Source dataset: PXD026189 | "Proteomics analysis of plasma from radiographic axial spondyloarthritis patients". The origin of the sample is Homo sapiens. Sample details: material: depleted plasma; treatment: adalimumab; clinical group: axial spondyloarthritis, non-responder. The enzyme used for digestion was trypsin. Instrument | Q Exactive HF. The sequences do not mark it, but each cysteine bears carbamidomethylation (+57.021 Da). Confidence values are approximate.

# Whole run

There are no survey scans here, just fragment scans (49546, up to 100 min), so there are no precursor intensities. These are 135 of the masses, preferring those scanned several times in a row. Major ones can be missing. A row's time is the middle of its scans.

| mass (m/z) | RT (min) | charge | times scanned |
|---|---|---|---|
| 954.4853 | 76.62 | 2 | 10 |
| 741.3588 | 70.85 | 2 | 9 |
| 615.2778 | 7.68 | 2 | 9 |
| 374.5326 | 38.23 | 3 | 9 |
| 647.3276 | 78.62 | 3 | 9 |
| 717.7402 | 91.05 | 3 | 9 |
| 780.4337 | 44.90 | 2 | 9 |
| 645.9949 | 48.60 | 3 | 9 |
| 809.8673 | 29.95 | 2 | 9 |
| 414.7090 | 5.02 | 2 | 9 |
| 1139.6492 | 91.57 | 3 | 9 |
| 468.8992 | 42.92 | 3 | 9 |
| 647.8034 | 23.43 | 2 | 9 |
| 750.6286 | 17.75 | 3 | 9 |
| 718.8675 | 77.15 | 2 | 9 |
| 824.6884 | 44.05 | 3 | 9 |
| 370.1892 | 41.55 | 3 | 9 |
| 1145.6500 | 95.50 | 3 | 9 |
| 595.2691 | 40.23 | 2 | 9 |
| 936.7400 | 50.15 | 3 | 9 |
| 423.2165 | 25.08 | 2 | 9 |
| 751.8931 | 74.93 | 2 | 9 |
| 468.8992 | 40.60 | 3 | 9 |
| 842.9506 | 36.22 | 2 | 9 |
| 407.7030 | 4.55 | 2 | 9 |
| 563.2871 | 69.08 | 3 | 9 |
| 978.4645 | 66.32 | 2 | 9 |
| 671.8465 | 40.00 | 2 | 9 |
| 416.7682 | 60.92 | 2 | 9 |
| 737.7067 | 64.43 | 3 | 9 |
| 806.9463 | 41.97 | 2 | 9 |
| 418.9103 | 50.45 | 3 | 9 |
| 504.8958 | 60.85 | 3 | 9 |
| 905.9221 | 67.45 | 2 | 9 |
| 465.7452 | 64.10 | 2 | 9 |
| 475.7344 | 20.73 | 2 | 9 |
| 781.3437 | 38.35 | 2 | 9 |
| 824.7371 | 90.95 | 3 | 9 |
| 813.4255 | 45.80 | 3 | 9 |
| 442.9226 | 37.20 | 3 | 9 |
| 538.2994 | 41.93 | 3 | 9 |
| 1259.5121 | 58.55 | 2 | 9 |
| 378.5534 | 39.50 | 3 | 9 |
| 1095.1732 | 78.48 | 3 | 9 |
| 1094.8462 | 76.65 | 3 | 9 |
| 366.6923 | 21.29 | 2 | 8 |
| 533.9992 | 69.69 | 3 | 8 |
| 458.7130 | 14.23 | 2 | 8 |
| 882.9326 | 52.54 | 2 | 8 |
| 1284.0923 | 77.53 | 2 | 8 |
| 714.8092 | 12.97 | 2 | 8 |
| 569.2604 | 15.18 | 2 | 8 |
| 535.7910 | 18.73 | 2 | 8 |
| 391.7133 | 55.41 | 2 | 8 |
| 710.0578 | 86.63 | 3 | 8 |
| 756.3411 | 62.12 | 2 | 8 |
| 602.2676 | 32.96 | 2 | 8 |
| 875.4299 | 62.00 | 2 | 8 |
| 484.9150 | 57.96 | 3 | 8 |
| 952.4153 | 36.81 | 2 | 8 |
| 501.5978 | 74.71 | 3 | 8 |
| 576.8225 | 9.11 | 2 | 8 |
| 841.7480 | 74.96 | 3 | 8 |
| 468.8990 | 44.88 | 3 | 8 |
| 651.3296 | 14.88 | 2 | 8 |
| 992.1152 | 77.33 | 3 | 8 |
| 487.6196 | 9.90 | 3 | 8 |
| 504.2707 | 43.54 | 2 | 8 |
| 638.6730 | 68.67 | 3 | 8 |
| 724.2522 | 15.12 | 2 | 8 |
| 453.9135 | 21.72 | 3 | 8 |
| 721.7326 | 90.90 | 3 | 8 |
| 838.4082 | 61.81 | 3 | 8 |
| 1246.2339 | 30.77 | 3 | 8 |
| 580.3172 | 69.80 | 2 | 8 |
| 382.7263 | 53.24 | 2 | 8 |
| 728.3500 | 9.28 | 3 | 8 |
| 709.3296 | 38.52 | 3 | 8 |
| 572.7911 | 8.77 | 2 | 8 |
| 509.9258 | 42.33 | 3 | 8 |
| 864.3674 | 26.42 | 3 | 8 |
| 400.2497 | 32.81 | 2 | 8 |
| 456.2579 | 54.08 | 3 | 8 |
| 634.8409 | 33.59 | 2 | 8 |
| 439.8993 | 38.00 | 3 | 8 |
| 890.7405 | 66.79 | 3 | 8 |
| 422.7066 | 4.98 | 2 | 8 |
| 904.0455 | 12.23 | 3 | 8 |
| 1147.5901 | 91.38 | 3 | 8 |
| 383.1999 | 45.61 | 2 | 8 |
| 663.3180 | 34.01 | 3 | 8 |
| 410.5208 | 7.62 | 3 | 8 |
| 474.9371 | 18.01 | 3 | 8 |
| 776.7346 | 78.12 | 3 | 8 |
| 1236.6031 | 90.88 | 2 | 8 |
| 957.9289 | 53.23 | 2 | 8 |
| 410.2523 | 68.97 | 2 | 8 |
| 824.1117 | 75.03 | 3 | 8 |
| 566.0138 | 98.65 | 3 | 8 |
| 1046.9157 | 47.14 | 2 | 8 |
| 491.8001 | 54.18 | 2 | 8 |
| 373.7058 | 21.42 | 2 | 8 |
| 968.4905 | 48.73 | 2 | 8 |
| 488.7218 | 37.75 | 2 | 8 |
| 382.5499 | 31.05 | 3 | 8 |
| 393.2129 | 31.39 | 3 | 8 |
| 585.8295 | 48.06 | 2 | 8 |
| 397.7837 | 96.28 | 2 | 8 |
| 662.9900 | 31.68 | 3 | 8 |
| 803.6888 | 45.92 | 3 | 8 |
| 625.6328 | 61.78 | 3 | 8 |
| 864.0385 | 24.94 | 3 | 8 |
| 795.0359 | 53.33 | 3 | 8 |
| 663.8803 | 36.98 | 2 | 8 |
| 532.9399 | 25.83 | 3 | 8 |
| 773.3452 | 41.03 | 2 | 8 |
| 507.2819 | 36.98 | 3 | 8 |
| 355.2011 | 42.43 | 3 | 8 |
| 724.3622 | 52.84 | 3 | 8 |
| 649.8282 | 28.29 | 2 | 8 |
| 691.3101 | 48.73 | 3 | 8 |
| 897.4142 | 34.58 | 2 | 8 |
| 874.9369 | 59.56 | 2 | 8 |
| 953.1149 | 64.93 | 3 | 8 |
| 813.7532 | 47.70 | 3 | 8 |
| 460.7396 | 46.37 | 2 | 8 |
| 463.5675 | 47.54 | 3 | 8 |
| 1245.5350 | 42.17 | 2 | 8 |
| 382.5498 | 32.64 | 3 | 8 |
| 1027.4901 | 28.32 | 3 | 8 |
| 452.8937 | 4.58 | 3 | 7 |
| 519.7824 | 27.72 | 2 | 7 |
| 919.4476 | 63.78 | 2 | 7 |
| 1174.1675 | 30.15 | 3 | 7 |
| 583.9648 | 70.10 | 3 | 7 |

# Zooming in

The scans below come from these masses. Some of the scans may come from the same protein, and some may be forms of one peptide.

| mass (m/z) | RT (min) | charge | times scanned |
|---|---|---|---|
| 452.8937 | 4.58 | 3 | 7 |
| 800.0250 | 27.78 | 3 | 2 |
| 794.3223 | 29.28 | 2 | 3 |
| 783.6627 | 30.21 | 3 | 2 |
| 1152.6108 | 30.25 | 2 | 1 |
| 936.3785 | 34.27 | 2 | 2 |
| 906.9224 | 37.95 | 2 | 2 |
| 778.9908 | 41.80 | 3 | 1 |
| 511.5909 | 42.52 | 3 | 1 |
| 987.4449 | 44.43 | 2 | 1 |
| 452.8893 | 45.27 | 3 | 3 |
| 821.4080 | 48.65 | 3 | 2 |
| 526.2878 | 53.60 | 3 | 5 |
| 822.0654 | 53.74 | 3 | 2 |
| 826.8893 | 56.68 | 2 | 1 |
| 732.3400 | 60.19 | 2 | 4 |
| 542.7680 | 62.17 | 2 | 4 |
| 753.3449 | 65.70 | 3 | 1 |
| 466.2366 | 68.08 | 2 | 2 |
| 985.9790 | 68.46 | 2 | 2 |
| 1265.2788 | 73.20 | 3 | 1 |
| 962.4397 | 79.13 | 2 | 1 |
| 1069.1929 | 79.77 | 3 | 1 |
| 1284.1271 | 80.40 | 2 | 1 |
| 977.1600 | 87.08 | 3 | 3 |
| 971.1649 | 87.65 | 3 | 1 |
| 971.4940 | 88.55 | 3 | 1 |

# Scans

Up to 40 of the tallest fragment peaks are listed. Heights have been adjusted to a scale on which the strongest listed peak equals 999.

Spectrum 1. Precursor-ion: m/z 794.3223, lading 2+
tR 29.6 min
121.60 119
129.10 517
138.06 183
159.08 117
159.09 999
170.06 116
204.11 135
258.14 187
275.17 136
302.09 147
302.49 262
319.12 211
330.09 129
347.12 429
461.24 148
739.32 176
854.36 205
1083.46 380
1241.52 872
Best match: WCGTTQN[Deamidated]YDADQK
Confidence: 0.95
Source protein: Fibronectin (FN1, P02751)
Assigned peaks:
121.60 119 <n/a>
129.10 517 <y1-H2O>
138.06 183 <n/a>
159.08 117 <n/a>
159.09 999 <imm W>
170.06 116 <n/a>
204.11 135 <n/a>
258.14 187 <y2-NH3>
275.17 136 <y2>
302.09 147 <n/a>
302.49 262 <n/a>
319.12 211 <a2>
330.09 129 <n/a>
347.12 429 <b2>
461.24 148 <y4>
739.32 176 <y6>
854.36 205 <y7>
1083.46 380 <y9>
1241.52 872 <y11>

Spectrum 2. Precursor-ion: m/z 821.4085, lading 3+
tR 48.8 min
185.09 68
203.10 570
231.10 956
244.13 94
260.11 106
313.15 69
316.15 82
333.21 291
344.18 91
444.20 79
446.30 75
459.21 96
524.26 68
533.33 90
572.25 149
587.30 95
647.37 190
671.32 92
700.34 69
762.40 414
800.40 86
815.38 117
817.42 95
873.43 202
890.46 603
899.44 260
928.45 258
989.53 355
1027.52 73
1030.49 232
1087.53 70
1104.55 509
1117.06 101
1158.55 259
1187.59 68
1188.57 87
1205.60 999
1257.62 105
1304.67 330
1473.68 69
Best match: TEIDKPSQMQVTDVQDNSISVK
Confidence: 0.99
Source protein: Fibronectin (FN1, P02751)
Assigned peaks:
185.09 68 <int. PS>
203.10 570 <a2>
231.10 956 <b2>
244.13 94 <int. DK>
260.11 106 <int. QM>
313.15 69 <int. PSQ>
316.15 82 <int. VTD>
333.21 291 <y3>
344.18 91 <b3>
444.20 79 <n/a>
446.30 75 <y4>
459.21 96 <b4>
524.26 68 <n/a>
533.33 90 <y5>
572.25 149 <int. PSQMQ>
587.30 95 <b5>
647.37 190 <y6>
671.32 92 <b12-NH3(2+)>
700.34 69 <n/a>
762.40 414 <y7>
800.40 86 <n/a>
815.38 117 <n/a>
817.42 95 <n/a>
873.43 202 <y8-NH3>
890.46 603 <y8>
899.44 260 <b8>
928.45 258 <n/a>
989.53 355 <y9>
1027.52 73 <n/a>
1030.49 232 <b9>
1087.53 70 <y10-NH3>
1104.55 509 <y10>
1117.06 101 <n/a>
1158.55 259 <b10>
1187.59 68 <y11-H2O>
1188.57 87 <y11-NH3>
1205.60 999 <y11>
1257.62 105 <b11>
1304.67 330 <y12>
1473.68 69 <b13>

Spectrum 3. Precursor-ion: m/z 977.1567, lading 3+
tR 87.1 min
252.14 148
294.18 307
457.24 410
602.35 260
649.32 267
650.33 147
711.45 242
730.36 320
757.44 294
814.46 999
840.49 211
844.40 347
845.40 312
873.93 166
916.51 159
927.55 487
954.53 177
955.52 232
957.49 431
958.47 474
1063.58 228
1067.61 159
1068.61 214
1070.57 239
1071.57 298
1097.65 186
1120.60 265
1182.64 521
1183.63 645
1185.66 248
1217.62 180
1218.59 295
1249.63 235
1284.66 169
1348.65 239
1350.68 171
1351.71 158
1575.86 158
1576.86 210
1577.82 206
Best match: GLIKDALENIDPATQ[Deamidated]MM[Oxidation]ILNCIYFK at M+1
Confidence: 0.45
Could also be: GLIKDALEN[Deamidated]IDPATQMM[Oxidation]ILNCIYFK at M+1 (confidence 0.40); other (confidence 0.15)
Source protein: Heparin cofactor 2 (SERPIND1, P05546)
Assigned peaks (top candidate):
252.14 148 <n/a>
294.18 307 <y2>
457.24 410 <y3>
602.35 260 <n/a>
649.32 267 <n/a>
650.33 147 <n/a>
711.45 242 <b7>
730.36 320 <y5>
757.44 294 <n/a>
814.46 999 <n/a>
840.49 211 <b8>
844.40 347 <y6>
845.40 312 <n/a>
873.93 166 <y14(2+)>
916.51 159 <n/a>
927.55 487 <n/a>
954.53 177 <b9>
955.52 232 <n/a>
957.49 431 <y7>
958.47 474 <n/a>
1063.58 228 <n/a>
1067.61 159 <b10>
1068.61 214 <b10 M+1>
1070.57 239 <y8>
1071.57 298 <y8 M+1>
1097.65 186 <n/a>
1120.60 265 <n/a>
1182.64 521 <b11>
1183.63 645 <n/a>
1185.66 248 <n/a>
1217.62 180 <y9>
1218.59 295 <n/a>
1249.63 235 <n/a>
1284.66 169 <n/a>
1348.65 239 <y10>
1350.68 171 <n/a>
1351.71 158 <n/a>
1575.86 158 <n/a>
1576.86 210 <n/a>
1577.82 206 <n/a>

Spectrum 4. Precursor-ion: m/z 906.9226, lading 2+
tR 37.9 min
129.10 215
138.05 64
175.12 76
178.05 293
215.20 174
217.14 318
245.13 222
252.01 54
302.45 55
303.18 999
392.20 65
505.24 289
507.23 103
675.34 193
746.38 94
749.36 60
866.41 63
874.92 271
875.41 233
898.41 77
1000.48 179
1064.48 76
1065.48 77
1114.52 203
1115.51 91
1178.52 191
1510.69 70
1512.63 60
Best match: MLFDKNGNM[Oxidation]AGISDQR
Confidence: 0.99
Source protein: Heparin cofactor 2 (SERPIND1, P05546)
Assigned peaks:
129.10 215 <n/a>
138.05 64 <n/a>
175.12 76 <y1>
178.05 293 <n/a>
215.20 174 <n/a>
217.14 318 <a2>
245.13 222 <b2>
252.01 54 <n/a>
302.45 55 <n/a>
303.18 999 <y2>
392.20 65 <b3>
505.24 289 <y4>
507.23 103 <b4>
675.34 193 <y6>
746.38 94 <y7>
749.36 60 <b6>
866.41 63 <n/a>
874.92 271 <prec-CH4SO(2+)>
875.41 233 <y8-H2O>
898.41 77 <prec-NH3(2+)>
1000.48 179 <y10-CH4SO>
1064.48 76 <y10>
1065.48 77 <y10 M+1>
1114.52 203 <y11-CH4SO>
1115.51 91 <n/a>
1178.52 191 <y11>
1510.69 70 <n/a>
1512.63 60 <n/a>

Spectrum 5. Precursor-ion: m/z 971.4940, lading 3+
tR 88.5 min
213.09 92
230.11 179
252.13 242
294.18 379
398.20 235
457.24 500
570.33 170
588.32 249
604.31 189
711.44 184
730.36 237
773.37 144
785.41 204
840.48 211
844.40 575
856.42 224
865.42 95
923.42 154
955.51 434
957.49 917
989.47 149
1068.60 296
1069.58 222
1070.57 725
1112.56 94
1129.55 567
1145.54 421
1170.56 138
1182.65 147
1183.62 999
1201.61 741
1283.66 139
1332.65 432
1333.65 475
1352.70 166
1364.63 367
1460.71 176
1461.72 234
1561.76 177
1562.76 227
Best match: GLIKDALEN[Deamidated]IDPATQMMILNCIYFK
Confidence: 0.99
Source protein: Heparin cofactor 2 (SERPIND1, P05546)
Assigned peaks:
213.09 92 <int. DP>
230.11 179 <int. TQ>
252.13 242 <n/a>
294.18 379 <y2>
398.20 235 <int. PATQ>
457.24 500 <y3>
570.33 170 <y4>
588.32 249 <n/a>
604.31 189 <n/a>
711.44 184 <b7>
730.36 237 <y5>
773.37 144 <n/a>
785.41 204 <n/a>
840.48 211 <b8>
844.40 575 <y6>
856.42 224 <b16(2+)>
865.42 95 <y14(2+)>
923.42 154 <n/a>
955.51 434 <b9>
957.49 917 <y7>
989.47 149 <n/a>
1068.60 296 <b10>
1069.58 222 <n/a>
1070.57 725 <y8>
1112.56 94 <n/a>
1129.55 567 <n/a>
1145.54 421 <n/a>
1170.56 138 <n/a>
1182.65 147 <n/a>
1183.62 999 <b11>
1201.61 741 <y9>
1283.66 139 <n/a>
1332.65 432 <y10>
1333.65 475 <y10 M+1>
1352.70 166 <n/a>
1364.63 367 <n/a>
1460.71 176 <y11>
1461.72 234 <y11 M+1>
1561.76 177 <y12>
1562.76 227 <y12 M+1>

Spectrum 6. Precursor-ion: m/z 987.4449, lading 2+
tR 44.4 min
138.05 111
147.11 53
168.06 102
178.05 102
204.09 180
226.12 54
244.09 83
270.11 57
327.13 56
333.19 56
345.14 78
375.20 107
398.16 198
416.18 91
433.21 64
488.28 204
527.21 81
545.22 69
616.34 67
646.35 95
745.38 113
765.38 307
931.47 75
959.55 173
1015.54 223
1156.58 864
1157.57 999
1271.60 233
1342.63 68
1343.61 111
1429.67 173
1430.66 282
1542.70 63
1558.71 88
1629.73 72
Best match: GGETAQ[Deamidated]SADPQWEQLNNK
Confidence: 0.99
Source protein: Heparin cofactor 2 (SERPIND1, P05546)
Assigned peaks:
138.05 111 <n/a>
147.11 53 <y1>
168.06 102 <n/a>
178.05 102 <n/a>
204.09 180 <n/a>
226.12 54 <int. PQ>
244.09 83 <b3>
270.11 57 <n/a>
327.13 56 <b4-H2O>
333.19 56 <n/a>
345.14 78 <b4>
375.20 107 <y3>
398.16 198 <b5-H2O>
416.18 91 <b5>
433.21 64 <n/a>
488.28 204 <y4>
527.21 81 <b6-H2O>
545.22 69 <b6>
616.34 67 <y5>
646.35 95 <n/a>
745.38 113 <y6>
765.38 307 <n/a>
931.47 75 <y7>
959.55 173 <n/a>
1015.54 223 <n/a>
1156.58 864 <y9>
1157.57 999 <n/a>
1271.60 233 <y10>
1342.63 68 <y11>
1343.61 111 <n/a>
1429.67 173 <y12>
1430.66 282 <n/a>
1542.70 63 <n/a>
1558.71 88 <y13>
1629.73 72 <n/a>

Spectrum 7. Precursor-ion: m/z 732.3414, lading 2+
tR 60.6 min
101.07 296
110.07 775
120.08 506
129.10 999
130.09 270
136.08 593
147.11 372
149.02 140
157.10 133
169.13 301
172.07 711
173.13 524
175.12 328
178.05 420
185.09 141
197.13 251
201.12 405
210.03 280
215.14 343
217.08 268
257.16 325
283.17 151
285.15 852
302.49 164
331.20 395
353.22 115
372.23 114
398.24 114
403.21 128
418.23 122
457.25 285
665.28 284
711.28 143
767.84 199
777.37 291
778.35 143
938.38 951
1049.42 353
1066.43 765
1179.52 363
Best match: GNLLQCICTGN[Deamidated]GR
Confidence: 0.85
Could also be: other (confidence 0.15)
Source protein: Fibronectin (FN1, P02751)
Assigned peaks:
101.07 296 <imm Q>
110.07 775 <n/a>
120.08 506 <n/a>
129.10 999 <n/a>
130.09 270 <n/a>
136.08 593 <n/a>
147.11 372 <n/a>
149.02 140 <n/a>
157.10 133 <n/a>
169.13 301 <n/a>
172.07 711 <b2>
173.13 524 <n/a>
175.12 328 <y1>
178.05 420 <n/a>
185.09 141 <n/a>
197.13 251 <n/a>
201.12 405 <n/a>
210.03 280 <n/a>
215.14 343 <n/a>
217.08 268 <n/a>
257.16 325 <a3>
283.17 151 <n/a>
285.15 852 <b3>
302.49 164 <n/a>
331.20 395 <n/a>
353.22 115 <n/a>
372.23 114 <n/a>
398.24 114 <b4>
403.21 128 <n/a>
418.23 122 <n/a>
457.25 285 <n/a>
665.28 284 <n/a>
711.28 143 <n/a>
767.84 199 <n/a>
777.37 291 <n/a>
778.35 143 <y7>
938.38 951 <y8>
1049.42 353 <y9-NH3>
1066.43 765 <y9>
1179.52 363 <y10>

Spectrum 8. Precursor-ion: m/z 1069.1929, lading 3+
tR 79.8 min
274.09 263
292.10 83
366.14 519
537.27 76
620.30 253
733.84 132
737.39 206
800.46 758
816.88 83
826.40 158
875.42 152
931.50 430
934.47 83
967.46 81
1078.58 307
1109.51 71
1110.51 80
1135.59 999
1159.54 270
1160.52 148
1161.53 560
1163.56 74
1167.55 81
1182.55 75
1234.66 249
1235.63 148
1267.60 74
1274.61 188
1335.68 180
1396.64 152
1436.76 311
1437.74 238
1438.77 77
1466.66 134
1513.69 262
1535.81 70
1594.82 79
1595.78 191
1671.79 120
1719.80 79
Best match: HQGTITVN[Deamidated]EEGTQATTVTTVGFMPLSTQVR at M+1
Confidence: 0.45
Could also be: HQGTITVNEEGTQ[Deamidated]ATTVTTVGFMPLSTQVR at M+1 (confidence 0.20); HQGTITVN[Deamidated]EEGTQ[Deamidated]ATTVTTVGFMPLSTQVR (confidence 0.10); other (confidence 0.25)
A deamidated peptide is hard to tell from a heavier isotope of the unmodified one.
Source protein: Heparin cofactor 2 (SERPIND1, P05546), if the peptide is right
Assigned peaks (top candidate):
274.09 263 <n/a>
292.10 83 <n/a>
366.14 519 <n/a>
537.27 76 <b5>
620.30 253 <b6-H2O>
733.84 132 <n/a>
737.39 206 <b7>
800.46 758 <y7>
816.88 83 <n/a>
826.40 158 <b16-H2O(2+)>
875.42 152 <n/a>
931.50 430 <y8>
934.47 83 <n/a>
967.46 81 <n/a>
1078.58 307 <y9>
1109.51 71 <n/a>
1110.51 80 <b10>
1135.59 999 <y10>
1159.54 270 <n/a>
1160.52 148 <n/a>
1161.53 560 <n/a>
1163.56 74 <n/a>
1167.55 81 <b11>
1182.55 75 <n/a>
1234.66 249 <y11>
1235.63 148 <n/a>
1267.60 74 <n/a>
1274.61 188 <n/a>
1335.68 180 <y12>
1396.64 152 <b13>
1436.76 311 <y13>
1437.74 238 <n/a>
1438.77 77 <n/a>
1466.66 134 <n/a>
1513.69 262 <n/a>
1535.81 70 <y14>
1594.82 79 <n/a>
1595.78 191 <n/a>
1671.79 120 <n/a>
1719.80 79 <n/a>

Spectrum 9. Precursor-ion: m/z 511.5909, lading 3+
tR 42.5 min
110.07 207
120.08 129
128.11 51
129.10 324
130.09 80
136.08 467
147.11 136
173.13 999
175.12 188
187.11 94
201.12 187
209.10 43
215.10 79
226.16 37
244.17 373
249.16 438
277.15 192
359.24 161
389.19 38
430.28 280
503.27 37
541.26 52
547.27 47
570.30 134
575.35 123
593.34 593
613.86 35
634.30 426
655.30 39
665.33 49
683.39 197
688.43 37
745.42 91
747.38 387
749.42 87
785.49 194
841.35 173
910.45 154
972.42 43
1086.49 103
Best match: AHNAFGGEGVYAIAR
Confidence: 0.99
Source protein: Proprotein convertase subtilisin/kexin type 9 (PCSK9, Q8NBP7)
Assigned peaks:
110.07 207 <imm H>
120.08 129 <imm F>
128.11 51 <n/a>
129.10 324 <n/a>
130.09 80 <n/a>
136.08 467 <imm Y>
147.11 136 <n/a>
173.13 999 <n/a>
175.12 188 <y1>
187.11 94 <n/a>
201.12 187 <n/a>
209.10 43 <b2>
215.10 79 <n/a>
226.16 37 <n/a>
244.17 373 <n/a>
249.16 438 <n/a>
277.15 192 <n/a>
359.24 161 <y3>
389.19 38 <n/a>
430.28 280 <y4>
503.27 37 <n/a>
541.26 52 <b5>
547.27 47 <n/a>
570.30 134 <y11(2+)>
575.35 123 <n/a>
593.34 593 <y5>
613.86 35 <n/a>
634.30 426 <n/a>
655.30 39 <b7>
665.33 49 <n/a>
683.39 197 <n/a>
688.43 37 <n/a>
745.42 91 <n/a>
747.38 387 <n/a>
749.42 87 <y7>
785.49 194 <n/a>
841.35 173 <b9>
910.45 154 <n/a>
972.42 43 <n/a>
1086.49 103 <n/a>

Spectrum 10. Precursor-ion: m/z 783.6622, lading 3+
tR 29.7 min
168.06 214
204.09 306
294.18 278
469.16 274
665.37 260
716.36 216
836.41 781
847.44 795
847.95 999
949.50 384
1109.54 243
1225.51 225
Best match: QGENGQMM[Oxidation]SCTCLGNGKGEFK
Confidence: 0.50
Could also be: QGENGQM[Oxidation]MSCTCLGNGKGEFK (confidence 0.40)
The fragments leave the site open.
Source protein: Fibronectin (FN1, P02751)
Assigned peaks (top candidate):
168.06 214 <n/a>
204.09 306 <n/a>
294.18 278 <y2>
469.16 274 <b5-NH3>
665.37 260 <y6>
716.36 216 <n/a>
836.41 781 <y8>
847.44 795 <n/a>
847.95 999 <n/a>
949.50 384 <y9>
1109.54 243 <y10>
1225.51 225 <n/a>

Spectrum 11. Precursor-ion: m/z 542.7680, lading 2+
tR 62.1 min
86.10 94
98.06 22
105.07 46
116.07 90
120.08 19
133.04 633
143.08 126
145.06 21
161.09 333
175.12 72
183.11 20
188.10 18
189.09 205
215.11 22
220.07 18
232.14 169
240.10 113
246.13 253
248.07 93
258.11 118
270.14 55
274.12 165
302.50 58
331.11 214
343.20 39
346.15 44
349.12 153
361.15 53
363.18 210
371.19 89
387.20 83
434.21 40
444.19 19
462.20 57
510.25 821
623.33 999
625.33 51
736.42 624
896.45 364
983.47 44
Best match: TSCLLFMGR
Confidence: 0.99
Source protein: Heparin cofactor 2 (SERPIND1, P05546)
Assigned peaks:
86.10 94 <imm L/I>
98.06 22 <n/a>
105.07 46 <n/a>
116.07 90 <n/a>
120.08 19 <imm F>
133.04 633 <imm C(cam)>
143.08 126 <n/a>
145.06 21 <n/a>
161.09 333 <a2>
175.12 72 <y1>
183.11 20 <n/a>
188.10 18 <n/a>
189.09 205 <b2>
215.11 22 <y2-NH3>
220.07 18 <int. SC-CO>
232.14 169 <y2>
240.10 113 <n/a>
246.13 253 <int. CL-CO>
248.07 93 <int. SC>
258.11 118 <n/a>
270.14 55 <n/a>
274.12 165 <int. CL>
302.50 58 <n/a>
331.11 214 <b3-H2O>
343.20 39 <n/a>
346.15 44 <y3-NH3>
349.12 153 <b3>
361.15 53 <int. SCL>
363.18 210 <y3>
371.19 89 <n/a>
387.20 83 <int. CLL>
434.21 40 <a4>
444.19 19 <b4-H2O>
462.20 57 <b4>
510.25 821 <y4>
623.33 999 <y5>
625.33 51 <n/a>
736.42 624 <y6>
896.45 364 <y7>
983.47 44 <y8>

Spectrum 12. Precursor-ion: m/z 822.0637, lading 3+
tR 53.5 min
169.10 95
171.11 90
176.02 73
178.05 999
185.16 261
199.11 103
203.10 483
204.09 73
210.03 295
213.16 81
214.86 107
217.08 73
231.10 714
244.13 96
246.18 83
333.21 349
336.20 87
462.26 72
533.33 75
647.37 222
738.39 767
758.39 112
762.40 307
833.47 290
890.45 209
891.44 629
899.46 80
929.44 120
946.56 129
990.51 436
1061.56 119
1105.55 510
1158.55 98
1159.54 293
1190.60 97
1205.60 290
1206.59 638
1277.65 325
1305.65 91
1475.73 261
Relative to scan 2, this peptide measures about 1.97 Da heavier. Recurring here: scan 2's b2, b8, y3, y5, y6 and y7.
Best match: TEIDKPSQMQ[Deamidated]VTDVQ[Deamidated]DNSISVK
Confidence: 0.70
Could also be: TEIDKPSQ[Deamidated]MQVTDVQ[Deamidated]DNSISVK (confidence 0.10); TEIDKPSQMQVTDVQ[Deamidated]DNSISVK at M+1 (confidence 0.10)
Source protein: Fibronectin (FN1, P02751)
Assigned peaks (top candidate):
169.10 95 <n/a>
171.11 90 <n/a>
176.02 73 <n/a>
178.05 999 <n/a>
185.16 261 <n/a>
199.11 103 <n/a>
203.10 483 <a2>
204.09 73 <n/a>
210.03 295 <n/a>
213.16 81 <n/a>
214.86 107 <n/a>
217.08 73 <int. TD>
231.10 714 <b2>
244.13 96 <int. DK>
246.18 83 <y2>
333.21 349 <y3>
336.20 87 <n/a>
462.26 72 <n/a>
533.33 75 <y5>
647.37 222 <y6>
738.39 767 <n/a>
758.39 112 <n/a>
762.40 307 <y7>
833.47 290 <n/a>
890.45 209 <n/a>
891.44 629 <y8>
899.46 80 <b8>
929.44 120 <n/a>
946.56 129 <n/a>
990.51 436 <y9>
1061.56 119 <n/a>
1105.55 510 <y10>
1158.55 98 <n/a>
1159.54 293 <b10>
1190.60 97 <n/a>
1205.60 290 <n/a>
1206.59 638 <y11>
1277.65 325 <n/a>
1305.65 91 <y12>
1475.73 261 <n/a>

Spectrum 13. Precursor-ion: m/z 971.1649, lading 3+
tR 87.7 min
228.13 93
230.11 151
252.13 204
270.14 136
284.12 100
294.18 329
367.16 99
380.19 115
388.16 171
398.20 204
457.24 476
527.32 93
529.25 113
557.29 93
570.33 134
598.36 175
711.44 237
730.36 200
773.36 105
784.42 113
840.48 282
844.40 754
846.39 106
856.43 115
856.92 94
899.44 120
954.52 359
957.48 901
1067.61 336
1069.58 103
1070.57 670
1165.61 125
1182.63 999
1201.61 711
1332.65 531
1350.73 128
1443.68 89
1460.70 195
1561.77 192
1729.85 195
Compared with scan 5, the neutral mass is about 0.99 Da lighter. The peaks in common include that scan's y5, y6, y7, y8, y9, y10, y11 and y12. Shifted by that mass: that scan's b9 to 954.52, b10 to 1067.61, b11 to 1182.63.
Best match: GLIKDALENIDPATQMMILNCIYFK
Confidence: 0.99
Source protein: Heparin cofactor 2 (SERPIND1, P05546)
Assigned peaks:
228.13 93 <int. NI>
230.11 151 <int. TQ>
252.13 204 <int. PAT-H2O>
270.14 136 <int. PAT>
284.12 100 <int. DPA>
294.18 329 <y2>
367.16 99 <n/a>
380.19 115 <n/a>
388.16 171 <int. LNC>
398.20 204 <int. PATQ>
457.24 476 <y3>
527.32 93 <b5>
529.25 113 <int. PATQM>
557.29 93 <n/a>
570.33 134 <y4>
598.36 175 <b6>
711.44 237 <b7>
730.36 200 <y5>
773.36 105 <n/a>
784.42 113 <n/a>
840.48 282 <b8>
844.40 754 <y6>
846.39 106 <n/a>
856.43 115 <n/a>
856.92 94 <n/a>
899.44 120 <n/a>
954.52 359 <b9>
957.48 901 <y7>
1067.61 336 <b10>
1069.58 103 <n/a>
1070.57 670 <y8>
1165.61 125 <b11-NH3>
1182.63 999 <b11>
1201.61 711 <y9>
1332.65 531 <y10>
1350.73 128 <b13>
1443.68 89 <y11-NH3>
1460.70 195 <y11>
1561.77 192 <y12>
1729.85 195 <y14>

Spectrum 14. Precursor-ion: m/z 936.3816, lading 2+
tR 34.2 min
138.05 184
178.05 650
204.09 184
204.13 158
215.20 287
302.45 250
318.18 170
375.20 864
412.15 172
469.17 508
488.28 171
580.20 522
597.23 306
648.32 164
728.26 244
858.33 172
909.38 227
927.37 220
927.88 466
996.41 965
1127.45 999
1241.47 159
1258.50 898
Best match: QGENGQMMSCTCLGNGK
Confidence: 0.99
Source protein: Fibronectin (FN1, P02751)
Assigned peaks:
138.05 184 <n/a>
178.05 650 <n/a>
204.09 184 <n/a>
204.13 158 <y2>
215.20 287 <n/a>
302.45 250 <n/a>
318.18 170 <y3>
375.20 864 <y4>
412.15 172 <b4-NH3>
469.17 508 <b5-NH3>
488.28 171 <y5>
580.20 522 <n/a>
597.23 306 <b6-NH3>
648.32 164 <y6>
728.26 244 <b7-NH3>
858.33 172 <b8-H2O>
909.38 227 <y8>
927.37 220 <prec-H2O(2+)>
927.88 466 <prec-NH3(2+)>
996.41 965 <y9>
1127.45 999 <y10>
1241.47 159 <y11-NH3>
1258.50 898 <y11>

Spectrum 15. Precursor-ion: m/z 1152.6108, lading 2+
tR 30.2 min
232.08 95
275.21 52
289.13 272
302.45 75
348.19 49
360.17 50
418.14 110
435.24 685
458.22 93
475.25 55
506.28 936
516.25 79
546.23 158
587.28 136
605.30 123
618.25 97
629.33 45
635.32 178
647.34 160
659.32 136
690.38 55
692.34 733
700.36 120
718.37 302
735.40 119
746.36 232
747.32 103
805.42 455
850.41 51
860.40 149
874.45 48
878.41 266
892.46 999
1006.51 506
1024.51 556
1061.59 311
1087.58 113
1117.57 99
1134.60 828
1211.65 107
Best match: LKDM[Oxidation]TCLKPSIESPLRQNR at M+2
Confidence: 0.35
Could also be: other (confidence 0.65)
Assigned peaks:
232.08 95 <n/a>
275.21 52 <n/a>
289.13 272 <n/a>
302.45 75 <n/a>
348.19 49 <n/a>
360.17 50 <n/a>
418.14 110 <n/a>
435.24 685 <n/a>
458.22 93 <n/a>
475.25 55 <n/a>
506.28 936 <n/a>
516.25 79 <n/a>
546.23 158 <n/a>
587.28 136 <b5-H2O>
605.30 123 <b5>
618.25 97 <n/a>
629.33 45 <n/a>
635.32 178 <n/a>
647.34 160 <n/a>
659.32 136 <n/a>
690.38 55 <n/a>
692.34 733 <n/a>
700.36 120 <n/a>
718.37 302 <n/a>
735.40 119 <n/a>
746.36 232 <n/a>
747.32 103 <b6-H2O>
805.42 455 <n/a>
850.41 51 <n/a>
860.40 149 <b7-H2O>
874.45 48 <n/a>
878.41 266 <b7>
892.46 999 <n/a>
1006.51 506 <b8>
1024.51 556 <n/a>
1061.59 311 <n/a>
1087.58 113 <n/a>
1117.57 99 <n/a>
1134.60 828 <n/a>
1211.65 107 <n/a>

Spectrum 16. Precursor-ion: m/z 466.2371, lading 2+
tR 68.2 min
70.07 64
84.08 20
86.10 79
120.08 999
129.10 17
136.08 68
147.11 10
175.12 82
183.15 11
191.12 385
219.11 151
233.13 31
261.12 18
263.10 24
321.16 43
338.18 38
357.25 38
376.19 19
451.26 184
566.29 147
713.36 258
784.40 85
Best match: FAFN[Deamidated]LYR
Confidence: 0.99
Source protein: Heparin cofactor 2 (SERPIND1, P05546) (or a close relative)
Assigned peaks:
70.07 64 <n/a>
84.08 20 <n/a>
86.10 79 <imm L/I>
120.08 999 <imm F>
129.10 17 <n/a>
136.08 68 <imm Y>
147.11 10 <n/a>
175.12 82 <y1>
183.15 11 <n/a>
191.12 385 <a2>
219.11 151 <b2>
233.13 31 <n/a>
261.12 18 <n/a>
263.10 24 <int. FN[Deamidated]>
321.16 43 <y2-NH3>
338.18 38 <y2>
357.25 38 <n/a>
376.19 19 <int. FN[Deamidated]L>
451.26 184 <y3>
566.29 147 <y4>
713.36 258 <y5>
784.40 85 <y6>

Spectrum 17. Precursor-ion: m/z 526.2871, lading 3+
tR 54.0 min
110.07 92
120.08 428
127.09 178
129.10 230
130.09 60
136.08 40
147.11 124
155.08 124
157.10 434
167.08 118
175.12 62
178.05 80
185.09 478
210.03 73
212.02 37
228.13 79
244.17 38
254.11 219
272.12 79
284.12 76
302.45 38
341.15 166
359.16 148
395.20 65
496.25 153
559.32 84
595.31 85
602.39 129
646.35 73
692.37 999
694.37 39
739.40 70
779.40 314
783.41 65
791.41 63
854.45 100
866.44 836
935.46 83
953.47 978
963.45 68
Best match: VKWLPSSSPVTGYR
Confidence: 0.98
Source protein: Fibronectin (FN1, P02751)
Assigned peaks:
110.07 92 <n/a>
120.08 428 <n/a>
127.09 178 <n/a>
129.10 230 <n/a>
130.09 60 <n/a>
136.08 40 <imm Y>
147.11 124 <n/a>
155.08 124 <n/a>
157.10 434 <int. PS-CO>
167.08 118 <int. PS-H2O>
175.12 62 <y1>
178.05 80 <n/a>
185.09 478 <int. PS>
210.03 73 <n/a>
212.02 37 <n/a>
228.13 79 <n/a>
244.17 38 <n/a>
254.11 219 <int. PSS-H2O>
272.12 79 <int. PSS>
284.12 76 <n/a>
302.45 38 <n/a>
341.15 166 <n/a>
359.16 148 <int. PSSS>
395.20 65 <y3>
496.25 153 <y4>
559.32 84 <n/a>
595.31 85 <y5>
602.39 129 <n/a>
646.35 73 <n/a>
692.37 999 <y6>
694.37 39 <n/a>
739.40 70 <y13(2+)>
779.40 314 <y7>
783.41 65 <n/a>
791.41 63 <n/a>
854.45 100 <n/a>
866.44 836 <y8>
935.46 83 <y9-H2O>
953.47 978 <y9>
963.45 68 <n/a>

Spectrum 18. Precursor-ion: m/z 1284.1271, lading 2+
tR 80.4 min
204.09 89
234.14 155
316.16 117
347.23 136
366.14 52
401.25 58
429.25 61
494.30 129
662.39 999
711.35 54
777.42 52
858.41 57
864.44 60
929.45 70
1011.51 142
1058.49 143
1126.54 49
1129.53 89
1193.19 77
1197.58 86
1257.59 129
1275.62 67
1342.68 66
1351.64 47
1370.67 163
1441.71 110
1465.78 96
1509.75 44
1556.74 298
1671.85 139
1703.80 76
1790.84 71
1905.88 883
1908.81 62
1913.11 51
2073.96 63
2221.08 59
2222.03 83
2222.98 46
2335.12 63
Best match: VREYYFAEAQIADFSDPAFISK
Confidence: 0.99
Source protein: Heparin cofactor 2 (SERPIND1, P05546)
Assigned peaks:
204.09 89 <n/a>
234.14 155 <y2>
316.16 117 <int. PAF>
347.23 136 <y3>
366.14 52 <n/a>
401.25 58 <n/a>
429.25 61 <int. PAFI>
494.30 129 <y4>
662.39 999 <y6>
711.35 54 <b5>
777.42 52 <n/a>
858.41 57 <b6>
864.44 60 <y8>
929.45 70 <b7>
1011.51 142 <y9>
1058.49 143 <b8>
1126.54 49 <y10>
1129.53 89 <b9>
1193.19 77 <n/a>
1197.58 86 <y11>
1257.59 129 <b10>
1275.62 67 <n/a>
1342.68 66 <a11>
1351.64 47 <n/a>
1370.67 163 <b11>
1441.71 110 <b12>
1465.78 96 <n/a>
1509.75 44 <y14>
1556.74 298 <b13>
1671.85 139 <n/a>
1703.80 76 <b14>
1790.84 71 <b15>
1905.88 883 <b16>
1908.81 62 <n/a>
1913.11 51 <n/a>
2073.96 63 <b18>
2221.08 59 <n/a>
2222.03 83 <n/a>
2222.98 46 <n/a>
2335.12 63 <n/a>

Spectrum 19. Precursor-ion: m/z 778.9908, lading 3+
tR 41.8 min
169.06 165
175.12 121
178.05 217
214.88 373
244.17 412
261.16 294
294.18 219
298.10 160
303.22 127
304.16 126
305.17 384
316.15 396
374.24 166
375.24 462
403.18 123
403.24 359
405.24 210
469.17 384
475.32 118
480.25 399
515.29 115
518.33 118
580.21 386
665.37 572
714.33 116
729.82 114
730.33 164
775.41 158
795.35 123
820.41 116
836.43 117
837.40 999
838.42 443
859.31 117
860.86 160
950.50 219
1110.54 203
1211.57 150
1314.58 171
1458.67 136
Best match: QGENGQMMSCTCLGN[Deamidated]GKGEFK at M+1
Confidence: 0.70
Could also be: Q[Deamidated]GENGQMMSCTCLGN[Deamidated]GKGEFK (confidence 0.10); other (confidence 0.20)
A deamidated peptide is hard to tell from a heavier isotope of the unmodified one.
Source protein: Fibronectin (FN1, P02751), if the peptide is right
Assigned peaks (top candidate):
169.06 165 <b2-NH3>
175.12 121 <n/a>
178.05 217 <n/a>
214.88 373 <n/a>
244.17 412 <n/a>
261.16 294 <n/a>
294.18 219 <y2>
298.10 160 <b3-NH3>
303.22 127 <n/a>
304.16 126 <n/a>
305.17 384 <n/a>
316.15 396 <n/a>
374.24 166 <n/a>
375.24 462 <n/a>
403.18 123 <n/a>
403.24 359 <n/a>
405.24 210 <n/a>
469.17 384 <b5-NH3>
475.32 118 <n/a>
480.25 399 <y4>
515.29 115 <n/a>
518.33 118 <n/a>
580.21 386 <n/a>
665.37 572 <y6>
714.33 116 <n/a>
729.82 114 <y13(2+)>
730.33 164 <y13(2+) M+1>
775.41 158 <n/a>
795.35 123 <y14(2+)>
820.41 116 <n/a>
836.43 117 <n/a>
837.40 999 <y8>
838.42 443 <n/a>
859.31 117 <b8-NH3>
860.86 160 <y15(2+)>
950.50 219 <y9>
1110.54 203 <y10>
1211.57 150 <y11>
1314.58 171 <n/a>
1458.67 136 <n/a>

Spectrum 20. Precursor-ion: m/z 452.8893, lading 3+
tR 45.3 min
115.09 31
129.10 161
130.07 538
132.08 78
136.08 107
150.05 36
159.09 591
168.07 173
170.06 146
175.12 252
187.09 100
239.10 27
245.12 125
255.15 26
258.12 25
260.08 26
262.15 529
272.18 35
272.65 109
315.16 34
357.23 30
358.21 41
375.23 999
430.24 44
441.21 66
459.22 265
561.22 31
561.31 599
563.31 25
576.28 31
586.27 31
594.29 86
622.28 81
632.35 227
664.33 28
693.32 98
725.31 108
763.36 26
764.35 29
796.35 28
Best match: RCARHGEDLSR
Confidence: 0.90
Source protein: E3 ubiquitin-protein ligase TRIM58 (TRIM58, Q8NG06)
Assigned peaks:
115.09 31 <n/a>
129.10 161 <n/a>
130.07 538 <n/a>
132.08 78 <n/a>
136.08 107 <n/a>
150.05 36 <n/a>
159.09 591 <n/a>
168.07 173 <n/a>
170.06 146 <n/a>
175.12 252 <y1>
187.09 100 <n/a>
239.10 27 <n/a>
245.12 125 <y2-NH3>
255.15 26 <n/a>
258.12 25 <n/a>
260.08 26 <n/a>
262.15 529 <y2>
272.18 35 <n/a>
272.65 109 <b4(2+)>
315.16 34 <n/a>
357.23 30 <y3-H2O>
358.21 41 <y3-NH3>
375.23 999 <y3>
430.24 44 <n/a>
441.21 66 <n/a>
459.22 265 <n/a>
561.22 31 <n/a>
561.31 599 <n/a>
563.31 25 <n/a>
576.28 31 <n/a>
586.27 31 <n/a>
594.29 86 <n/a>
622.28 81 <n/a>
632.35 227 <n/a>
664.33 28 <n/a>
693.32 98 <n/a>
725.31 108 <n/a>
763.36 26 <n/a>
764.35 29 <n/a>
796.35 28 <y7-NH3>

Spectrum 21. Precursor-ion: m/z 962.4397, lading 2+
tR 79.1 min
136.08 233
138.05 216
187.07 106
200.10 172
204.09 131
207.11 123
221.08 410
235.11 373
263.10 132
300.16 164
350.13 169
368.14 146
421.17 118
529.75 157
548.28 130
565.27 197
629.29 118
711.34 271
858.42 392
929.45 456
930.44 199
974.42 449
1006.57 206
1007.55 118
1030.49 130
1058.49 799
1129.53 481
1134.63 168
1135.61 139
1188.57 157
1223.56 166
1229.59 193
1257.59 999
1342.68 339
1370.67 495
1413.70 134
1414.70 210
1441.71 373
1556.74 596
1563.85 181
Against scan 18, this peptide measures about 643.37 Da lighter. The peaks in common include that scan's b6, b7, b8, b9, b10, b11, b12 and b13.
Best match: VREYYFAEAQIADFSD
Confidence: 0.99
Source protein: Heparin cofactor 2 (SERPIND1, P05546)
Assigned peaks:
136.08 233 <imm Y>
138.05 216 <n/a>
187.07 106 <int. AD>
200.10 172 <int. AQ>
204.09 131 <n/a>
207.11 123 <int. FS-CO>
221.08 410 <y2>
235.11 373 <int. FS>
263.10 132 <int. DF>
300.16 164 <int. IAD>
350.13 169 <y3-H2O>
368.14 146 <n/a>
421.17 118 <int. ADFS>
529.75 157 <b8(2+)>
548.28 130 <n/a>
565.27 197 <b9(2+)>
629.29 118 <b10(2+)>
711.34 271 <b5>
858.42 392 <b6>
929.45 456 <b7>
930.44 199 <n/a>
974.42 449 <n/a>
1006.57 206 <n/a>
1007.55 118 <n/a>
1030.49 130 <n/a>
1058.49 799 <b8>
1129.53 481 <b9>
1134.63 168 <n/a>
1135.61 139 <n/a>
1188.57 157 <n/a>
1223.56 166 <n/a>
1229.59 193 <a10>
1257.59 999 <b10>
1342.68 339 <a11>
1370.67 495 <b11>
1413.70 134 <n/a>
1414.70 210 <n/a>
1441.71 373 <b12>
1556.74 596 <b13>
1563.85 181 <n/a>

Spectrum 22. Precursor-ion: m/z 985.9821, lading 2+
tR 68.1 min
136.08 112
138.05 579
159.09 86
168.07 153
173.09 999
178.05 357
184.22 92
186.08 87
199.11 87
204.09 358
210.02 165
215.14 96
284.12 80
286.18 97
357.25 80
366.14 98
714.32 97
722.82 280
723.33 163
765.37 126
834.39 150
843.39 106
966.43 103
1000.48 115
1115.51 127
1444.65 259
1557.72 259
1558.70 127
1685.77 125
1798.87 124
Best match: TPFVTHPGYDTGNGIQLPG
Confidence: 0.90
Source protein: Fibronectin (FN1, P02751)
Assigned peaks:
136.08 112 <imm Y>
138.05 579 <n/a>
159.09 86 <n/a>
168.07 153 <n/a>
173.09 999 <y2>
178.05 357 <n/a>
184.22 92 <n/a>
186.08 87 <n/a>
199.11 87 <b2>
204.09 358 <n/a>
210.02 165 <n/a>
215.14 96 <n/a>
284.12 80 <n/a>
286.18 97 <y3>
357.25 80 <n/a>
366.14 98 <n/a>
714.32 97 <b14-NH3(2+)>
722.82 280 <b14(2+)>
723.33 163 <n/a>
765.37 126 <n/a>
834.39 150 <b16-H2O(2+)>
843.39 106 <b16(2+)>
966.43 103 <n/a>
1000.48 115 <b9>
1115.51 127 <b10>
1444.65 259 <b14>
1557.72 259 <b15>
1558.70 127 <n/a>
1685.77 125 <b16>
1798.87 124 <b17>

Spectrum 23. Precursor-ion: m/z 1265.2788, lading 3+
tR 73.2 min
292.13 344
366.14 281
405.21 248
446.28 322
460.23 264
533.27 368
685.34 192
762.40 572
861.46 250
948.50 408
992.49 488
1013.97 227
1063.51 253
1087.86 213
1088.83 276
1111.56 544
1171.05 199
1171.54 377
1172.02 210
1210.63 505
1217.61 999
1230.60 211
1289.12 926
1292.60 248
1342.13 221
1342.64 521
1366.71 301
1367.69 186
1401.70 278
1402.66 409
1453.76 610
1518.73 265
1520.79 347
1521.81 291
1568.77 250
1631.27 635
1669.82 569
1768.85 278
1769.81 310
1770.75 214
Best match: AAVYQPQPHPQPPPYGHCVTDSGVVYSVGMQWLK
Confidence: 0.90
Source protein: Fibronectin (FN1, P02751)
Assigned peaks:
292.13 344 <int. YQ>
366.14 281 <n/a>
405.21 248 <b4>
446.28 322 <y3>
460.23 264 <int. PQPH>
533.27 368 <b5>
685.34 192 <int. PQPHPQ>
762.40 572 <y6>
861.46 250 <y7>
948.50 408 <y8>
992.49 488 <b9>
1013.97 227 <n/a>
1063.51 253 <n/a>
1087.86 213 <n/a>
1088.83 276 <n/a>
1111.56 544 <y9>
1171.05 199 <b21(2+)>
1171.54 377 <n/a>
1172.02 210 <n/a>
1210.63 505 <y10>
1217.61 999 <b11>
1230.60 211 <n/a>
1289.12 926 <y23(2+)>
1292.60 248 <b24(2+)>
1342.13 221 <b25(2+)>
1342.64 521 <b25(2+) M+1>
1366.71 301 <y12>
1367.69 186 <n/a>
1401.70 278 <y25(2+)>
1402.66 409 <n/a>
1453.76 610 <y13>
1518.73 265 <y27(2+)>
1520.79 347 <n/a>
1521.81 291 <n/a>
1568.77 250 <y14>
1631.27 635 <y29(2+)>
1669.82 569 <y15>
1768.85 278 <n/a>
1769.81 310 <n/a>
1770.75 214 <n/a>

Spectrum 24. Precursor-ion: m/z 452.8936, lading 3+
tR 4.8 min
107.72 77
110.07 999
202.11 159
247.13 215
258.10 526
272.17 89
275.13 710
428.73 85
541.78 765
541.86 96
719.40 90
Best match: HHPEHFSGRPR
Confidence: 0.90
Source protein: Fibronectin (FN1, P02751)
Assigned peaks:
107.72 77 <n/a>
110.07 999 <imm H>
202.11 159 <n/a>
247.13 215 <a2>
258.10 526 <n/a>
272.17 89 <y2>
275.13 710 <b2>
428.73 85 <y7(2+)>
541.78 765 <y9(2+)>
541.86 96 <n/a>
719.40 90 <y6>

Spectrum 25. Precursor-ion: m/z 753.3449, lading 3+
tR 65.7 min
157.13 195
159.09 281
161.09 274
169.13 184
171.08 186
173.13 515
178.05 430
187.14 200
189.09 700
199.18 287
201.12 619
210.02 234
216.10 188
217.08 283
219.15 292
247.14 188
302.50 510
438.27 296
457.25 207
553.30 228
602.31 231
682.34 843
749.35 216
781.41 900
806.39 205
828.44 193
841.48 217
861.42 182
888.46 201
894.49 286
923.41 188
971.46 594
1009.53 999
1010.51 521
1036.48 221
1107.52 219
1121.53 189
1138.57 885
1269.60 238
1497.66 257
Best match: TSQ[Deamidated]NSELNNMQ[Deamidated]DLVEDYKK
Confidence: 0.45
Could also be: TSQN[Deamidated]SELNNMQ[Deamidated]DLVEDYKK (confidence 0.25); TSQNSELNNMQ[Deamidated]DLVEDYKK at M+1 (confidence 0.15); TSQNSELN[Deamidated]NMQ[Deamidated]DLVEDYKK (confidence 0.10)
Source protein: Keratin, type II cytoskeletal 2 epidermal (KRT2, P35908) (or a close relative), a common contaminant
Assigned peaks (top candidate):
157.13 195 <n/a>
159.09 281 <n/a>
161.09 274 <a2>
169.13 184 <n/a>
171.08 186 <b2-H2O>
173.13 515 <n/a>
178.05 430 <n/a>
187.14 200 <n/a>
189.09 700 <b2>
199.18 287 <n/a>
201.12 619 <n/a>
210.02 234 <n/a>
216.10 188 <n/a>
217.08 283 <int. SQ[Deamidated]>
219.15 292 <n/a>
247.14 188 <n/a>
302.50 510 <n/a>
438.27 296 <y3>
457.25 207 <n/a>
553.30 228 <y4>
602.31 231 <n/a>
682.34 843 <y5>
749.35 216 <y12(2+)>
781.41 900 <y6>
806.39 205 <n/a>
828.44 193 <n/a>
841.48 217 <n/a>
861.42 182 <y14-H2O(2+)>
888.46 201 <n/a>
894.49 286 <y7>
923.41 188 <n/a>
971.46 594 <n/a>
1009.53 999 <y8>
1010.51 521 <n/a>
1036.48 221 <n/a>
1107.52 219 <n/a>
1121.53 189 <y9-NH3>
1138.57 885 <y9>
1269.60 238 <y10>
1497.66 257 <y12>

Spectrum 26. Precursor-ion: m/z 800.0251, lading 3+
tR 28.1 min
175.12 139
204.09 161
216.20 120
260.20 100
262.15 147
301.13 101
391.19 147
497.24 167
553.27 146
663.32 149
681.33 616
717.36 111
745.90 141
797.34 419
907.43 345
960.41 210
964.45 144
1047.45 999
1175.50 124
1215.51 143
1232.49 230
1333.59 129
Best match: RPGGEPSPEGTTGQSYNQ[Deamidated]YSQ[Deamidated]R
Confidence: 0.40
Could also be: RPGGEPSPEGTTGQSYN[Deamidated]QYSQ[Deamidated]R (confidence 0.30); RPGGEPSPEGTTGQSYN[Deamidated]Q[Deamidated]YSQR (confidence 0.25)
The fragments leave the site open.
Source protein: Fibronectin (FN1, P02751)
Assigned peaks (top candidate):
175.12 139 <y1>
204.09 161 <n/a>
216.20 120 <n/a>
260.20 100 <n/a>
262.15 147 <n/a>
301.13 101 <n/a>
391.19 147 <y3>
497.24 167 <b5>
553.27 146 <n/a>
663.32 149 <b7-H2O>
681.33 616 <b7>
717.36 111 <n/a>
745.90 141 <n/a>
797.34 419 <y6>
907.43 345 <b9>
960.41 210 <y7>
964.45 144 <b10>
1047.45 999 <y8>
1175.50 124 <y9>
1215.51 143 <y10-NH3>
1232.49 230 <n/a>
1333.59 129 <y11>

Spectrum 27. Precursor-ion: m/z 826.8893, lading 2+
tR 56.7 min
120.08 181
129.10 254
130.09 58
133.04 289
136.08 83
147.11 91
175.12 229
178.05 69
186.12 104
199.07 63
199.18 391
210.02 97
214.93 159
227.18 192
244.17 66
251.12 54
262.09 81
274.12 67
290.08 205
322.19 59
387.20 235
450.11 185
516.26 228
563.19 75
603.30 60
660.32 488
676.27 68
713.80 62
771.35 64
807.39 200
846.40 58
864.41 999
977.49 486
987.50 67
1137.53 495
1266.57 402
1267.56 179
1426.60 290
Best match: LLCQ[Deamidated]CLGFGSGHFR
Confidence: 0.99
Source protein: Fibronectin (FN1, P02751)
Assigned peaks:
120.08 181 <imm F>
129.10 254 <n/a>
130.09 58 <n/a>
133.04 289 <imm C(cam)>
136.08 83 <n/a>
147.11 91 <n/a>
175.12 229 <y1>
178.05 69 <n/a>
186.12 104 <n/a>
199.07 63 <n/a>
199.18 391 <a2>
210.02 97 <n/a>
214.93 159 <n/a>
227.18 192 <b2>
244.17 66 <n/a>
251.12 54 <n/a>
262.09 81 <int. CQ[Deamidated]-CO>
274.12 67 <int. LC>
290.08 205 <int. CQ[Deamidated]>
322.19 59 <y2>
387.20 235 <b3>
450.11 185 <int. CQ[Deamidated]C>
516.26 228 <b4>
563.19 75 <int. LCQ[Deamidated]C>
603.30 60 <y5>
660.32 488 <y6>
676.27 68 <b5>
713.80 62 <y12(2+)>
771.35 64 <b6-H2O>
807.39 200 <y7>
846.40 58 <b7>
864.41 999 <y8>
977.49 486 <y9>
987.50 67 <n/a>
1137.53 495 <y10>
1266.57 402 <y11>
1267.56 179 <n/a>
1426.60 290 <y12>

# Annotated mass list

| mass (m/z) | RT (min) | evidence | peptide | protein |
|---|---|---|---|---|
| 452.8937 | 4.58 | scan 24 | HHPEHFSGRPR | FN1 |
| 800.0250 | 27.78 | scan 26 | RPGGEPSPEGTTGQSYNQ[Deamidated]YSQ[Deamidated]R (site uncertain) | FN1 |
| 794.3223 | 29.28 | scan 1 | WCGTTQN[Deamidated]YDADQK | FN1 |
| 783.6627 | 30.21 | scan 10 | QGENGQMM[Oxidation]SCTCLGNGKGEFK (site uncertain) | FN1 |
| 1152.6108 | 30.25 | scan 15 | LKDM[Oxidation]TCLKPSIESPLRQNR at M+2 (only a guess) | - |
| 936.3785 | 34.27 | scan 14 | QGENGQMMSCTCLGNGK | FN1 |
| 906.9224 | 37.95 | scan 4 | MLFDKNGNM[Oxidation]AGISDQR | SERPIND1 |
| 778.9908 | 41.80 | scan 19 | QGENGQMMSCTCLGN[Deamidated]GKGEFK at M+1 (uncertain) | FN1, if the peptide is right |
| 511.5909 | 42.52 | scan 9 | AHNAFGGEGVYAIAR | PCSK9 |
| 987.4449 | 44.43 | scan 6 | GGETAQ[Deamidated]SADPQWEQLNNK | SERPIND1 |
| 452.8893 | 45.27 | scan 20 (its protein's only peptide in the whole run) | RCARHGEDLSR | TRIM58 (rests on one peptide) |
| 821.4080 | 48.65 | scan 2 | TEIDKPSQMQVTDVQDNSISVK | FN1 |
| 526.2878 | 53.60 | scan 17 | VKWLPSSSPVTGYR | FN1 |
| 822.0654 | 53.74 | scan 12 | TEIDKPSQMQ[Deamidated]VTDVQ[Deamidated]DNSISVK (modification uncertain) | FN1 |
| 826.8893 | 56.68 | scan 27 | LLCQ[Deamidated]CLGFGSGHFR | FN1 |
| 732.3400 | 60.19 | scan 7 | GNLLQCICTGN[Deamidated]GR | FN1 |
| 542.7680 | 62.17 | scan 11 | TSCLLFMGR | SERPIND1 |
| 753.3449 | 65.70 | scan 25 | TSQ[Deamidated]NSELNNMQ[Deamidated]DLVEDYKK (modification uncertain) | KRT2 (or a close relative), a contaminant |
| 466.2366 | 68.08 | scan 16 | FAFN[Deamidated]LYR | SERPIND1 (or a close relative) |
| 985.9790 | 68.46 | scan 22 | TPFVTHPGYDTGNGIQLPG | FN1 |
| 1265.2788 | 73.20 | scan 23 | AAVYQPQPHPQPPPYGHCVTDSGVVYSVGMQWLK | FN1 |
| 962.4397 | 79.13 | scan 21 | VREYYFAEAQIADFSD | SERPIND1 |
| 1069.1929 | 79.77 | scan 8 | HQGTITVN[Deamidated]EEGTQATTVTTVGFMPLSTQVR at M+1 (only a guess) | SERPIND1, if the peptide is right |
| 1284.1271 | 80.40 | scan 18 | VREYYFAEAQIADFSDPAFISK | SERPIND1 |
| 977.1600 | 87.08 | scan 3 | GLIKDALENIDPATQ[Deamidated]MM[Oxidation]ILNCIYFK at M+1 (uncertain) | SERPIND1 |
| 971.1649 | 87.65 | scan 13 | GLIKDALENIDPATQMMILNCIYFK | SERPIND1 |
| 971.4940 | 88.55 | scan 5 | GLIKDALEN[Deamidated]IDPATQMMILNCIYFK | SERPIND1 |

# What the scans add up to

- Scans 1, 2, 7, 10, 12, 14, 17, 22, 23, 24, 26 and 27: 11 peptides of Fibronectin (FN1, P02751). These scans cover residues 253-265, 291-324, 445-457, 1483-1493, 1631-1664, 2111-2129, 2322-2335, 2358-2378 and 2426-2447 of its 2477 residues. Scan 19 may belong here too.
- Scans 3, 4, 5, 6, 11, 13, 16, 18 and 21: 7 peptides of Heparin cofactor 2 (SERPIND1, P05546). These scans cover residues 31-48, 133-139, 240-261, 272-296, 416-431 and 484-492 of its 499 residues. 1 of the peptides could also come from a close relative. Scan 8 may belong here too.